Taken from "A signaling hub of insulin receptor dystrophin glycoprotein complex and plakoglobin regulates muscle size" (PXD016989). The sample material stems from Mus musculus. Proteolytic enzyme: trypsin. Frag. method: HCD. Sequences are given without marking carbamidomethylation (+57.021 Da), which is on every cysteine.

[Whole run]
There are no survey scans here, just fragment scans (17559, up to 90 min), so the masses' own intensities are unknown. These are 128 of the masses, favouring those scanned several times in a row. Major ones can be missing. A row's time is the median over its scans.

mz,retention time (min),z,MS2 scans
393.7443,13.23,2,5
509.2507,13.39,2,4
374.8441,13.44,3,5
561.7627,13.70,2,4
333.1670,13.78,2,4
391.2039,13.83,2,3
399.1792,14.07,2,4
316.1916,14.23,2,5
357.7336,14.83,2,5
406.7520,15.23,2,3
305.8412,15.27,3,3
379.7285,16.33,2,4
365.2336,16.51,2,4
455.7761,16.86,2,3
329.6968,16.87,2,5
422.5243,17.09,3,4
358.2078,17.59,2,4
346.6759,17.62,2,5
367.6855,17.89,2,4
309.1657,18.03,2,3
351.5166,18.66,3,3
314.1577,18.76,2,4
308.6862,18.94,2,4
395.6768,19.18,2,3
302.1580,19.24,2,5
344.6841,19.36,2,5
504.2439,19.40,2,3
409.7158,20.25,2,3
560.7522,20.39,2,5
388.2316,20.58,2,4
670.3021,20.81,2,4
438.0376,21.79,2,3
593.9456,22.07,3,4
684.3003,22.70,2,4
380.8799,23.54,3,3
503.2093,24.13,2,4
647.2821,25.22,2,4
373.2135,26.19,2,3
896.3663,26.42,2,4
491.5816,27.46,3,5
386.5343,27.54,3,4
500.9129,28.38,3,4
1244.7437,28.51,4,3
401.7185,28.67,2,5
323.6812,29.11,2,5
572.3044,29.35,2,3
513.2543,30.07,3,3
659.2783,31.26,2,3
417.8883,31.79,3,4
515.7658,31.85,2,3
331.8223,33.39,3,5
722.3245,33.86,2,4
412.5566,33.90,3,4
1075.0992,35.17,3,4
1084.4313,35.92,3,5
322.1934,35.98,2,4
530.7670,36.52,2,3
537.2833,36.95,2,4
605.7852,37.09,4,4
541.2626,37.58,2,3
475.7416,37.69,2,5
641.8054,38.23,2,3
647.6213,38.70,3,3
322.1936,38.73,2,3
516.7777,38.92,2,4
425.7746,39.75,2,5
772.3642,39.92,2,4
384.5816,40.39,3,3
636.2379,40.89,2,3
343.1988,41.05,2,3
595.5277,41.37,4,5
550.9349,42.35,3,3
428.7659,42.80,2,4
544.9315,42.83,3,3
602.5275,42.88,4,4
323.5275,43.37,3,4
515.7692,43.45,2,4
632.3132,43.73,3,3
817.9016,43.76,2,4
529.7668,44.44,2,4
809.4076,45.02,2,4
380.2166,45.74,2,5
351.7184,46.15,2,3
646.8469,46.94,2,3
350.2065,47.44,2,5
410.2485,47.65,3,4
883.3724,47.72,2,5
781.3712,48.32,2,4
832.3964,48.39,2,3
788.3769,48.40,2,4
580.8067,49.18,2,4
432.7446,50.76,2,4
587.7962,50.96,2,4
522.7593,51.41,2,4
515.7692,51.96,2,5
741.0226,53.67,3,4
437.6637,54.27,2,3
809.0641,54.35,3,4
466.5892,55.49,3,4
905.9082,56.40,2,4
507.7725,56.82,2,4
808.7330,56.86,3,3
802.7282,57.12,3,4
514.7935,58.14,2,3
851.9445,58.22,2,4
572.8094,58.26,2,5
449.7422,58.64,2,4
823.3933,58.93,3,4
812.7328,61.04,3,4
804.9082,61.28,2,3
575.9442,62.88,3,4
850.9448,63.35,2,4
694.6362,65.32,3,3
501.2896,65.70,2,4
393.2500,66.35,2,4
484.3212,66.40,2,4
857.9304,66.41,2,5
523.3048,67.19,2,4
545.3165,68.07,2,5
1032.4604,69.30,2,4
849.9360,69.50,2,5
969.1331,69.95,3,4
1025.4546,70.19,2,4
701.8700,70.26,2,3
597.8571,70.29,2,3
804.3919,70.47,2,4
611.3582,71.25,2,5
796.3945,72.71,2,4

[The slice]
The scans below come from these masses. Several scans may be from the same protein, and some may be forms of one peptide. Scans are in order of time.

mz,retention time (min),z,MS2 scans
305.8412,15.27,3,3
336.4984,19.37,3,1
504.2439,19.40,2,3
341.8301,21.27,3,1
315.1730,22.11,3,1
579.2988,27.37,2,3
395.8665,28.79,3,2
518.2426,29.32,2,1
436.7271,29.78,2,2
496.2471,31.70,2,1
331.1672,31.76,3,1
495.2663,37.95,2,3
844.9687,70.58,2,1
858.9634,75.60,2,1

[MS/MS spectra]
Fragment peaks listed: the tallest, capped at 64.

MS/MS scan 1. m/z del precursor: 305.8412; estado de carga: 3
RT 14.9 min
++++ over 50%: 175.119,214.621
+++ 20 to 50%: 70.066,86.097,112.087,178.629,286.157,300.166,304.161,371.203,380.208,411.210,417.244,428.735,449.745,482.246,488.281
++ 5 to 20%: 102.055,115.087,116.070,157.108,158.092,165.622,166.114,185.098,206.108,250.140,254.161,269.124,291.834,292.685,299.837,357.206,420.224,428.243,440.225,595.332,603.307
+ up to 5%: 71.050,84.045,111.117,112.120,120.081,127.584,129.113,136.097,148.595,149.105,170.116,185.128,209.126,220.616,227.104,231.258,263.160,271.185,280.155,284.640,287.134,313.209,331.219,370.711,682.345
Fragment annotation: 214.621 [b3++]; 175.119 [y1+]; 488.281 [y4+]; 380.208 [y6++]; 86.097 [immonium L/I]; 304.161 [y2+]; 411.210 [b3-NH3+]; 417.244 [y3+]; 371.203 [b6++]; 482.246 [b4-NH3+]; 300.166 [precursor-NH3+++]; 112.087 [immonium R-NH3]; 157.108 [b2++]; 250.140 [b4++]; 603.307 [y5+]; 102.055 [immonium E]; 206.108 [b3-NH3++]; 299.837 [precursor-H2O+++]; 595.332 [b5-NH3+]; 158.092 [y1-NH3+]; 84.045 [immonium E-H2O]; 209.126 [y3++]; 287.134 [y2-NH3+]; 148.595 [b2-NH3++]; 185.128 [internal AL]; 313.209 [b2+]; 129.113 [a1+]
Rank 1: RRDALER
Probability: 0.99
Protein: Alpha-actinin-3 (Actn3, O88990)

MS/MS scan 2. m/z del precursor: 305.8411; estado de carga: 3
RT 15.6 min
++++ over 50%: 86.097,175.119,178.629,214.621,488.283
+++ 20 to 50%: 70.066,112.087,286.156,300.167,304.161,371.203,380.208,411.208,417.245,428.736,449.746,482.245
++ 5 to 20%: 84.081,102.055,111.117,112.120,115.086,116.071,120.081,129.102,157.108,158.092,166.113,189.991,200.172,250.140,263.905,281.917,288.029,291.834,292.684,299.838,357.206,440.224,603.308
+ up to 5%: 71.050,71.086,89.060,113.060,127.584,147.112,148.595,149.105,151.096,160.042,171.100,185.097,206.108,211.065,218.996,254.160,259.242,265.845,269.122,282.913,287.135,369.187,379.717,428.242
The same precursor as scan 1. The peaks in common include that scan's b4++, b6++, y1+, y2+, y3+, y4+, y5+ and y6++.
Fragment annotation: 214.621 [b3++]; 86.097 [immonium L/I]; 175.119 [y1+]; 488.283 [y4+]; 304.161 [y2+]; 380.208 [y6++]; 300.167 [precursor-NH3+++]; 417.245 [y3+]; 411.208 [b3-NH3+]; 482.245 [b4-NH3+]; 371.203 [b6++]; 112.087 [immonium R-NH3]; 157.108 [b2++]; 299.838 [precursor-H2O+++]; 603.308 [y5+]; 102.055 [immonium E]; 250.140 [b4++]; 158.092 [y1-NH3+]; 287.135 [y2-NH3+]; 148.595 [b2-NH3++]; 206.108 [b3-NH3++]
Rank 1: RRDALER
Probability: 0.99
Protein: Alpha-actinin-3 (Actn3, O88990)

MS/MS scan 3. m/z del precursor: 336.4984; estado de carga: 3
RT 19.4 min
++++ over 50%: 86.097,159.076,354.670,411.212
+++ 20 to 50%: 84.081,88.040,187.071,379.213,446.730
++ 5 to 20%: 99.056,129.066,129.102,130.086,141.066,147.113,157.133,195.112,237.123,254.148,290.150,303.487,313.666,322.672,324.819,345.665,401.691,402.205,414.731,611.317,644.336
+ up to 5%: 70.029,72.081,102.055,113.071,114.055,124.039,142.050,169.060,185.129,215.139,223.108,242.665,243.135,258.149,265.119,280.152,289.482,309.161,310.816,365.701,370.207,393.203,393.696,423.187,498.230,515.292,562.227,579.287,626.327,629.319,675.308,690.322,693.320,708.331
Fragment annotation: 411.212 [y6++]; 159.076 [a2+]; 354.670 [y5++]; 86.097 [immonium L/I]; 379.213 [y6-CH4SO++]; 88.040 [a1+]; 84.081 [immonium K-NH3]; 446.730 [y7++]; 187.071 [b2+]; 322.672 [y5-CH4SO++]; 129.102 [y1-H2O+]; 345.665 [y5-H2O++]; 147.113 [y1+]; 414.731 [y7-CH4SO++]; 130.086 [y1-NH3+]; 290.150 [y4++]; 402.205 [y6-H2O++]; 157.133 [internal AL-CO]; 644.336 [y5-CH4SO+]; 215.139 [internal LE-CO]; 708.331 [y5+]; 258.149 [y4-CH4SO++]; 169.060 [b2-H2O+]; 102.055 [immonium E]; 185.129 [internal AL]; 579.287 [y4+]; 515.292 [y4-CH4SO+]; 243.135 [internal LE]; 423.187 [y3+]; 690.322 [y5-H2O+]; 562.227 [internal ERM[Oxidation]E]
Rank 1: DALERM[Oxidation]EK
Probability: 0.99
Protein: Alpha-actinin-3 (Actn3, O88990)

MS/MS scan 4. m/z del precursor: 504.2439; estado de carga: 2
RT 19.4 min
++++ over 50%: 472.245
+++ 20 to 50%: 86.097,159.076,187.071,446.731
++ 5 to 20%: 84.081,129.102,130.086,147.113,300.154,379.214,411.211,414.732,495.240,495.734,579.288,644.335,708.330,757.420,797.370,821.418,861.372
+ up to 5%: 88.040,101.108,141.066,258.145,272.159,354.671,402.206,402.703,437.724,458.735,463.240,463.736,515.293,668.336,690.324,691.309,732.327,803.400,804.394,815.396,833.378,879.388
Same neutral mass as scan 3, in a different charge state and at about the same time. Recurring here: that scan's b2+, y1+, y4+, y5+, y5++, y6++ and y7++.
Fragment annotation: 472.245 [precursor-CH4SO++]; 446.731 [y7++]; 86.097 [immonium L/I]; 159.076 [a2+]; 187.071 [b2+]; 147.113 [y1+]; 411.211 [y6++]; 708.330 [y5+]; 414.732 [y7-CH4SO++]; 495.240 [precursor-H2O++]; 495.734 [precursor-NH3++]; 84.081 [immonium K-NH3]; 129.102 [y1-H2O+]; 821.418 [y6+]; 861.372 [b7+]; 130.086 [y1-NH3+]; 644.335 [y5-CH4SO+]; 379.214 [y6-CH4SO++]; 579.288 [y4+]; 757.420 [y6-CH4SO+]; 797.370 [b7-CH4SO+]; 300.154 [b3+]; 690.324 [y5-H2O+]; 88.040 [a1+]; 515.293 [y4-CH4SO+]; 272.159 [a3+]; 402.703 [y6-NH3++]; 691.309 [y5-NH3+]; 732.327 [b6+]; 437.724 [y7-H2O++]; 354.671 [y5++]; 402.206 [y6-H2O++]; 833.378 [a7+]; 804.394 [y6-NH3+]; 101.108 [immonium K]; 803.400 [y6-H2O+]; 668.336 [b6-CH4SO+]; 258.145 [y2-H2O+]
Rank 1: DALERM[Oxidation]EK
Probability: 0.99
Protein: Alpha-actinin-3 (Actn3, O88990)

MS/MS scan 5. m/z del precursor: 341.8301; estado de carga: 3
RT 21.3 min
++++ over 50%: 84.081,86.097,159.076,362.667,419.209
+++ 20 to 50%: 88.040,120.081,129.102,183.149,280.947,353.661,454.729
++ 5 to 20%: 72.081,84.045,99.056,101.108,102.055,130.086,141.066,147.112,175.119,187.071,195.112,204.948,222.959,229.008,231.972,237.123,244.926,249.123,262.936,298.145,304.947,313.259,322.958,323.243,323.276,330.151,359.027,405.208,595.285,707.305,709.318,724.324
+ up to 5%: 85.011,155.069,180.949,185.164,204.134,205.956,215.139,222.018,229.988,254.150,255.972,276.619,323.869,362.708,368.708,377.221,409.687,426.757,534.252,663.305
Compared with scan 3, the neutral mass is about 16.00 Da heavier. The peaks in common include scan 3's b2+ and y1+. Shifted by that mass, divided by the ion's charge: that scan's y4+ to 595.285, y4++ to 298.145, y5+ to 724.324, y5++ to 362.667, y6++ to 419.209.
Fragment annotation: 419.209 [y6++]; 159.076 [a2+]; 84.081 [immonium K-NH3]; 86.097 [immonium L/I]; 362.667 [y5++]; 88.040 [a1+]; 454.729 [y7++]; 129.102 [y1-H2O+]; 353.661 [y5-H2O++]; 187.071 [b2+]; 147.112 [y1+]; 130.086 [y1-NH3+]; 101.108 [immonium K]; 298.145 [y4++]; 724.324 [y5+]; 102.055 [immonium E]; 595.285 [y4+]; 707.305 [y5-NH3+]; 84.045 [immonium E-H2O]
Rank 1: DALERM[Dioxidation]EK
Probability: 0.90
Protein: Alpha-actinin-3 (Actn3, O88990)

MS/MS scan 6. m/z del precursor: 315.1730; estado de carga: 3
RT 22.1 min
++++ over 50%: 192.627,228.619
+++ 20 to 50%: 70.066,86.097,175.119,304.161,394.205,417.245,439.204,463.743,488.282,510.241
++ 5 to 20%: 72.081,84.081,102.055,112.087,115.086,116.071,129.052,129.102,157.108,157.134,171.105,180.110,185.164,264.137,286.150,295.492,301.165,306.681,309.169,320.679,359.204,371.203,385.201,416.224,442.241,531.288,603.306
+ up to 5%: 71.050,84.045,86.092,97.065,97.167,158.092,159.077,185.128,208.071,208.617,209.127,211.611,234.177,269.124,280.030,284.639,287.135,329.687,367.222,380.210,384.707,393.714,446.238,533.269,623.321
Relative to scan 1, the neutral mass is about 28.00 Da heavier. Shared peaks include that scan's y1+, y2+, y3+, y3++, y4+, y5+ and y6++. Shifted by that mass, divided by the ion's charge: that scan's b2++ to 171.105, b3++ to 228.619, b4++ to 264.137, b6++ to 385.201.
Fragment annotation: 228.619 [b3++]; 86.097 [immonium L/I]; 175.119 [y1+]; 488.282 [y4+]; 304.161 [y2+]; 439.204 [b3-NH3+]; 510.241 [b4-NH3+]; 417.245 [y3+]; 112.087 [immonium R-NH3]; 309.169 [precursor-H2O+++]; 385.201 [b6++]; 171.105 [b2++]; 320.679 [b5++]; 157.108 [a1+]; 264.137 [b4++]; 102.055 [immonium E]; 371.203 [y6-H2O++]; 603.306 [y5+]; 157.134 [internal AL-CO]; 286.150 [y2-H2O+]; 84.045 [immonium E-H2O]; 158.092 [y1-NH3+]; 380.210 [y6++]; 623.321 [b5-NH3+]; 287.135 [y2-NH3+]; 209.127 [y3++]; 185.128 [internal AL]
Rank 1: [Formyl]-RRDALER
Probability: 0.90
Protein: Alpha-actinin-3 (Actn3, O88990)

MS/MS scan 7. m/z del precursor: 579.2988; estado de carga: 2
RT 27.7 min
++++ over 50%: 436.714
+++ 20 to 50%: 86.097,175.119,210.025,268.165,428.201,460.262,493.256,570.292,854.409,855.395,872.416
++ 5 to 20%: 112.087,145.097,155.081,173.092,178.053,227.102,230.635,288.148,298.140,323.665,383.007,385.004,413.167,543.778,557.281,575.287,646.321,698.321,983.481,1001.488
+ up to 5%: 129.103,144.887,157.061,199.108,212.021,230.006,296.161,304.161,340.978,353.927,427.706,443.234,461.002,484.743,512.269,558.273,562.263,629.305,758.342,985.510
Fragment annotation: 436.714 [y7++]; 86.097 [immonium L/I]; 570.292 [precursor-H2O++]; 460.262 [y3+]; 854.409 [y7-H2O+]; 268.165 [b3-H2O+]; 428.201 [y7-NH3++]; 855.395 [y7-NH3+]; 493.256 [y8++]; 872.416 [y7+]; 175.119 [y1+]; 413.167 [internal PEAD]; 557.281 [y4-H2O+]; 173.092 [b2+]; 323.665 [y5++]; 983.481 [b9+]; 575.287 [y4+]; 155.081 [b2-H2O+]; 543.778 [y9++]; 112.087 [immonium R-NH3]; 227.102 [internal PE]; 646.321 [y5+]; 298.140 [internal PEA]; 145.097 [a2+]; 484.743 [y8-NH3++]; 304.161 [y2+]; 427.706 [y7-H2O++]; 758.342 [y6-NH3+]; 629.305 [y5-NH3+]; 512.269 [b5+]; 985.510 [y8+]; 199.108 [internal PE-CO]; 443.234 [y3-NH3+]
Rank 1: ATLPEADRER
Probability: 0.99
Protein: Alpha-actinin-3 (Actn3, O88990)

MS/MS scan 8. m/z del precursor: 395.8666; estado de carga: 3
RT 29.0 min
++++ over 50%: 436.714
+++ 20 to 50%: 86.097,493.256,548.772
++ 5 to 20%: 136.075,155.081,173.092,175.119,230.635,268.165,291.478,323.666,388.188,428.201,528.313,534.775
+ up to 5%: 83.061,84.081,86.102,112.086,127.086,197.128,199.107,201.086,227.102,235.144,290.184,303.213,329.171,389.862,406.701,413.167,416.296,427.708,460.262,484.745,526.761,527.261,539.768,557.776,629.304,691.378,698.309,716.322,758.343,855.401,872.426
Relative to scan 7, this peptide measures about 27.99 Da heavier. Recurring here: that scan's y1+, y3+, y5++, y7+, y7++ and y8++. Moved by the same mass, divided by the ion's charge: scan 7's b2+ to 201.086, y9++ to 557.776.
Fragment annotation: 436.714 [y7++]; 86.097 [immonium L/I]; 548.772 [y9-H2O++]; 493.256 [y8++]; 173.092 [a2+]; 291.478 [y7+++]; 323.666 [y5++]; 428.201 [y7-NH3++]; 175.119 [y1+]; 230.635 [y3++]; 388.188 [y6++]; 557.776 [y9++]; 201.086 [b2+]; 460.262 [y3+]; 758.343 [y6-NH3+]; 227.102 [internal PE]; 629.304 [y5-NH3+]; 413.167 [internal PEAD]; 199.107 [internal PE-CO]; 427.708 [y7-H2O++]; 389.862 [precursor-H2O+++]; 112.086 [immonium R-NH3]; 698.309 [internal PEADRE]; 484.745 [y8-NH3++]; 329.171 [y8+++]; 855.401 [y7-NH3+]; 872.426 [y7+]
Rank 1: AT[Formyl]LPEADRER
Probability: 0.80
Also possible: [Formyl]-ATLPEADRER (confidence 0.05)
Positional isomers that this scan does not fully resolve.
Protein: Alpha-actinin-3 (Actn3, O88990)

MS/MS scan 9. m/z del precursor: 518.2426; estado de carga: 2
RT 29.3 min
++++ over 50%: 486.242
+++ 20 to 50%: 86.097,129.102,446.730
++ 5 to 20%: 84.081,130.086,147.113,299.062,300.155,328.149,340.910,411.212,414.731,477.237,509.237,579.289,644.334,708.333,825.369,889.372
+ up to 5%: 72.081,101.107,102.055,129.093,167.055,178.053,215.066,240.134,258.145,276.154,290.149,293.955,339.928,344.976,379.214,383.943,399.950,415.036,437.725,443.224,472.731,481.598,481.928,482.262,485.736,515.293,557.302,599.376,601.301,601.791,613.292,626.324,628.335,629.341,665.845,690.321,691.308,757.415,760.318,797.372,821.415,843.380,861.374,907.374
Against scan 3, the neutral mass is about 28.00 Da heavier. The peaks in common include scan 3's y1+, y4+, y4++, y5+, y6++ and y7++. Moved by the same mass: scan 3's b2+ to 215.066.
Fragment annotation: 486.242 [precursor-CH4SO++]; 86.097 [immonium L/I]; 446.730 [y7++]; 129.102 [y1-H2O+]; 84.081 [immonium K-NH3]; 147.113 [y1+]; 414.731 [y7-CH4SO++]; 708.333 [y5+]; 509.237 [precursor-H2O++]; 130.086 [y1-NH3+]; 825.369 [b7-CH4SO+]; 644.334 [y5-CH4SO+]; 889.372 [b7+]; 328.149 [b3+]; 411.212 [y6++]; 579.289 [y4+]; 300.155 [a3+]; 690.321 [y5-H2O+]; 258.145 [y2-H2O+]; 379.214 [y6-CH4SO++]; 613.292 [b5+]; 215.066 [b2+]; 691.308 [y5-NH3+]; 102.055 [immonium E]; 290.149 [y4++]; 821.415 [y6+]; 757.415 [y6-CH4SO+]; 101.107 [immonium K]; 515.293 [y4-CH4SO+]; 276.154 [y2+]; 437.725 [y7-H2O++]; 861.374 [a7+]
Rank 1: [Formyl]-DALERM[Oxidation]EK
Probability: 0.90
Protein: Alpha-actinin-3 (Actn3, O88990)

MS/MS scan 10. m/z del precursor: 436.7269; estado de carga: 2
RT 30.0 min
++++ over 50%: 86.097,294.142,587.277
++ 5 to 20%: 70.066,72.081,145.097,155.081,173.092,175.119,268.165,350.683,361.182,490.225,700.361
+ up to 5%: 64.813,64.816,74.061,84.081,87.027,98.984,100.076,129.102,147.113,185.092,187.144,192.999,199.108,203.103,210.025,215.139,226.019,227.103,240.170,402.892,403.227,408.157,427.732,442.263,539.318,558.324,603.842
Against scan 7, this peptide measures about 285.14 Da lighter. The peaks in common include scan 7's b2+ and y1+. Moved by the same mass, divided by the ion's charge: that scan's y5+ to 361.182 (y3+ here), y7+ to 587.277 (y5+ here), y7++ to 294.142 (y5++ here), y8+ to 700.361 (y6+ here), y8++ to 350.683 (y6++ here).
Fragment annotation: 587.277 [y5+]; 86.097 [immonium L/I]; 294.142 [y5++]; 268.165 [b3-H2O+]; 173.092 [b2+]; 700.361 [y6+]; 70.066 [immonium P]; 350.683 [y6++]; 155.081 [b2-H2O+]; 490.225 [y4+]; 175.119 [y1+]; 361.182 [y3+]; 145.097 [a2+]; 187.144 [internal TL-CO]; 227.103 [internal PE]; 199.108 [internal PE-CO]; 215.139 [internal TL]; 74.061 [immonium T]
Rank 1: ATLPEADR
Probability: 0.99
Protein: Alpha-actinin-3 (Actn3, O88990)

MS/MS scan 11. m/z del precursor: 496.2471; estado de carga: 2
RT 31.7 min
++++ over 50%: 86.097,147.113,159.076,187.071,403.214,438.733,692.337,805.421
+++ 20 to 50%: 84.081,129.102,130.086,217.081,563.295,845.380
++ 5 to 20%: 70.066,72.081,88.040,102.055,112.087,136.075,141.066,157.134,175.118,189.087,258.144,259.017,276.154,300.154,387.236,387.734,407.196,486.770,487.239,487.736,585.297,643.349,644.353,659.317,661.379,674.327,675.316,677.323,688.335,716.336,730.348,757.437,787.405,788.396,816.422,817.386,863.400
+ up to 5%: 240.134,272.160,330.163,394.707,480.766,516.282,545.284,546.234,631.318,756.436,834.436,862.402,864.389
Compared with scan 4, this peptide measures about 15.99 Da lighter. Recurring here: scan 4's b2+, b3+ and y1+. Moved by the same mass: that scan's b6+ to 716.336, b7+ to 845.380, y4+ to 563.295, y5+ to 692.337, y6+ to 805.421.
Fragment annotation: 86.097 [immonium L/I]; 159.076 [a2+]; 438.733 [y7++]; 692.337 [y5+]; 403.214 [y6++]; 805.421 [y6+]; 187.071 [b2+]; 147.113 [y1+]; 845.380 [b7+]; 84.081 [immonium K-NH3]; 129.102 [y1-H2O+]; 130.086 [y1-NH3+]; 563.295 [y4+]; 487.736 [precursor-NH3++]; 487.239 [precursor-H2O++]; 585.297 [b5+]; 674.327 [y5-H2O+]; 300.154 [b3+]; 817.386 [a7+]; 258.144 [y2-H2O+]; 716.336 [b6+]; 88.040 [a1+]; 276.154 [y2+]; 102.055 [immonium E]; 675.316 [y5-NH3+]; 787.405 [y6-H2O+]; 407.196 [y3+]; 788.396 [y6-NH3+]; 112.087 [immonium R-NH3]; 546.234 [internal ERME]; 272.160 [a3+]; 545.284 [y4-H2O+]
Rank 1: DALERMEK
Probability: 0.99
Protein: Alpha-actinin-3 (Actn3, O88990)

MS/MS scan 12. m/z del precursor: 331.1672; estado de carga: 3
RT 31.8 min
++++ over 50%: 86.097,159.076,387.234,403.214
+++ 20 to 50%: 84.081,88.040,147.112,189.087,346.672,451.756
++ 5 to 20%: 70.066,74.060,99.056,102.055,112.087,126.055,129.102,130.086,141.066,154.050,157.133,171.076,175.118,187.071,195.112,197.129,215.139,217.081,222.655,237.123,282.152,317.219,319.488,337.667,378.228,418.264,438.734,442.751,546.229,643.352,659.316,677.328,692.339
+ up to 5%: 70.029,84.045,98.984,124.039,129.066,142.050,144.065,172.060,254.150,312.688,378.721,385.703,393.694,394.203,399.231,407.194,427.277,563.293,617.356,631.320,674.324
Same neutral mass as scan 11, at another charge and at about the same time. The peaks in common include scan 11's b2+, y1+, y3+, y4+, y5+, y6++ and y7++.
Fragment annotation: 86.097 [immonium L/I]; 159.076 [a2+]; 403.214 [y6++]; 346.672 [y5++]; 88.040 [a1+]; 84.081 [immonium K-NH3]; 147.112 [y1+]; 129.102 [y1-H2O+]; 130.086 [y1-NH3+]; 187.071 [b2+]; 438.734 [y7++]; 692.339 [y5+]; 337.667 [y5-H2O++]; 102.055 [immonium E]; 282.152 [y4++]; 112.087 [immonium R-NH3]; 546.229 [internal ERME]; 74.060 [y1++]; 563.293 [y4+]; 84.045 [immonium E-H2O]; 674.324 [y5-H2O+]; 399.231 [internal LER]; 407.194 [y3+]
Rank 1: DALERMEK
Probability: 0.99
Protein: Alpha-actinin-3 (Actn3, O88990)

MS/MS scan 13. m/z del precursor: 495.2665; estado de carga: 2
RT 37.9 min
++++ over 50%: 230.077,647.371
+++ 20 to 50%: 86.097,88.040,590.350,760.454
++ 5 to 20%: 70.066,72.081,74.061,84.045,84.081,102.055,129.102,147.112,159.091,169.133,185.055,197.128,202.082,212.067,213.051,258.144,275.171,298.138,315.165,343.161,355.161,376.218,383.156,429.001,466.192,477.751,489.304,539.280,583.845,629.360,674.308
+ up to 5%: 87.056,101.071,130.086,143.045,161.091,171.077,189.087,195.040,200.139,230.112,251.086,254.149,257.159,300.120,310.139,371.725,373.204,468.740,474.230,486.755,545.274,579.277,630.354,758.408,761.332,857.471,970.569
Fragment annotation: 230.077 [b2+]; 647.371 [y6+]; 86.097 [immonium L/I]; 760.454 [y7+]; 88.040 [a1+]; 590.350 [y5+]; 376.218 [y3+]; 213.051 [b2-NH3+]; 212.067 [b2-H2O+]; 202.082 [a2+]; 629.360 [y6-H2O+]; 489.304 [y4+]; 129.102 [y1-H2O+]; 147.112 [y1+]; 275.171 [y2+]; 74.061 [immonium T]; 258.144 [y2-NH3+]; 343.161 [b3+]; 315.165 [a3+]; 84.081 [immonium K-NH3]; 84.045 [immonium Q-NH3]; 383.156 [b4-NH3+]; 230.112 [internal TQ]; 130.086 [y1-NH3+]; 486.755 [precursor-NH3++]; 857.471 [y8-NH3+]; 371.725 [y7-H2O++]; 257.159 [y2-H2O+]; 87.056 [immonium N]; 101.071 [immonium Q]
Rank 1: DNLGTLTQK
Probability: 0.99
Protein: Alpha-actinin-3 (Actn3, O88990)

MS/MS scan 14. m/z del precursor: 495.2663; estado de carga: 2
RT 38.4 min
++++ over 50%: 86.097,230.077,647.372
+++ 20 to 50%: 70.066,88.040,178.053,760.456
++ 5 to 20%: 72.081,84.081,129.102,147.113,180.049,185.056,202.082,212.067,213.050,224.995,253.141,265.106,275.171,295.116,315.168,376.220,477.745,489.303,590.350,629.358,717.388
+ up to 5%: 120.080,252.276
The same precursor as scan 13 and at about the same time. The peaks in common include that scan's b2+, y1+, y2+, y3+, y4+, y5+, y6+ and y7+.
Fragment annotation: 230.077 [b2+]; 647.372 [y6+]; 86.097 [immonium L/I]; 88.040 [a1+]; 760.456 [y7+]; 590.350 [y5+]; 147.113 [y1+]; 376.220 [y3+]; 213.050 [b2-NH3+]; 275.171 [y2+]; 129.102 [y1-H2O+]; 202.082 [a2+]; 489.303 [y4+]; 629.358 [y6-H2O+]; 84.081 [immonium K-NH3]; 212.067 [b2-H2O+]; 315.168 [a3+]
Rank 1: DNLGTLTQK
Probability: 0.99
Protein: Alpha-actinin-3 (Actn3, O88990)

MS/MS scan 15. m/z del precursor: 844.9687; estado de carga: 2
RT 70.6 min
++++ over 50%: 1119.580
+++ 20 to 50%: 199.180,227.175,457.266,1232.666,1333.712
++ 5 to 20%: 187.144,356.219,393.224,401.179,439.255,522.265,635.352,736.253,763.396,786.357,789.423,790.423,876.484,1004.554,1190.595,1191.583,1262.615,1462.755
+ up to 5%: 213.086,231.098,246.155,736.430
Fragment annotation: 1119.580 [y9+]; 227.175 [b2+]; 199.180 [a2+]; 1232.666 [y10+]; 457.266 [b4+]; 1333.712 [y11+]; 439.255 [b4-H2O+]; 1462.755 [y12+]; 876.484 [y7+]; 1004.554 [y8+]; 635.352 [y5+]; 356.219 [b3+]; 522.265 [y4+]; 393.224 [y3+]; 213.086 [internal ET-H2O]; 246.155 [y2+]; 231.098 [internal ET]
Rank 1: LLETIDQLQLEFAR
Probability: 0.90
Protein: Alpha-actinin-3 (Actn3, O88990)

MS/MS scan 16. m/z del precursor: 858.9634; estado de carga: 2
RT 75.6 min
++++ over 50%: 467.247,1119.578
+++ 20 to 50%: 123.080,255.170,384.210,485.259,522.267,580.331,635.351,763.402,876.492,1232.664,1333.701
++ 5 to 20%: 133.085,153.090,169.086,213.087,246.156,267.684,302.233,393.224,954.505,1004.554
Relative to scan 15, the neutral mass is about 27.99 Da heavier. The peaks in common include scan 15's y3+, y4+, y5+, y7+, y8+, y9+, y10+ and y11+. Shifted by that mass: that scan's b2+ to 255.170, b3+ to 384.210, b4+ to 485.259.
Fragment annotation: 1119.578 [y9+]; 467.247 [b4-H2O+]; 255.170 [b2+]; 763.402 [y6+]; 580.331 [b5-H2O+]; 876.492 [y7+]; 1232.664 [y10+]; 522.267 [y4+]; 635.351 [y5+]; 384.210 [b3+]; 485.259 [b4+]; 1333.701 [y11+]; 393.224 [y3+]; 1004.554 [y8+]; 954.505 [b8+]; 246.156 [y2+]
Rank 1: [Formyl]-LLETIDQLQLEFAR
Probability: 0.90
Protein: Alpha-actinin-3 (Actn3, O88990)

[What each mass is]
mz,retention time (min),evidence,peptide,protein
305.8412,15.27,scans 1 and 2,RRDALER,Actn3
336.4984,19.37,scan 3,DALERM[Oxidation]EK,Actn3
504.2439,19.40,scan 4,DALERM[Oxidation]EK,Actn3
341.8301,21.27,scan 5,DALERM[Dioxidation]EK,Actn3
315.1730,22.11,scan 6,[Formyl]-RRDALER,Actn3
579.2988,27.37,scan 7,ATLPEADRER,Actn3
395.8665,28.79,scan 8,AT[Formyl]LPEADRER (site uncertain),Actn3
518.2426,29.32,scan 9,[Formyl]-DALERM[Oxidation]EK,Actn3
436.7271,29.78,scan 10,ATLPEADR,Actn3
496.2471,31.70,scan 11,DALERMEK,Actn3
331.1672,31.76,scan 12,DALERMEK,Actn3
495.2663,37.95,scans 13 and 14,DNLGTLTQK,Actn3
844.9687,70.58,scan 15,LLETIDQLQLEFAR,Actn3
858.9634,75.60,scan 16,[Formyl]-LLETIDQLQLEFAR,Actn3

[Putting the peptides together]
- Scans 1, 2, 3, 4, 5, 6, 7, 8, 9, 10, 11, 12, 13, 14, 15 and 16: 6 peptides of Alpha-actinin-3 (Actn3, O88990). These scans cover residues 497-529 and 569-578 of its 900 residues.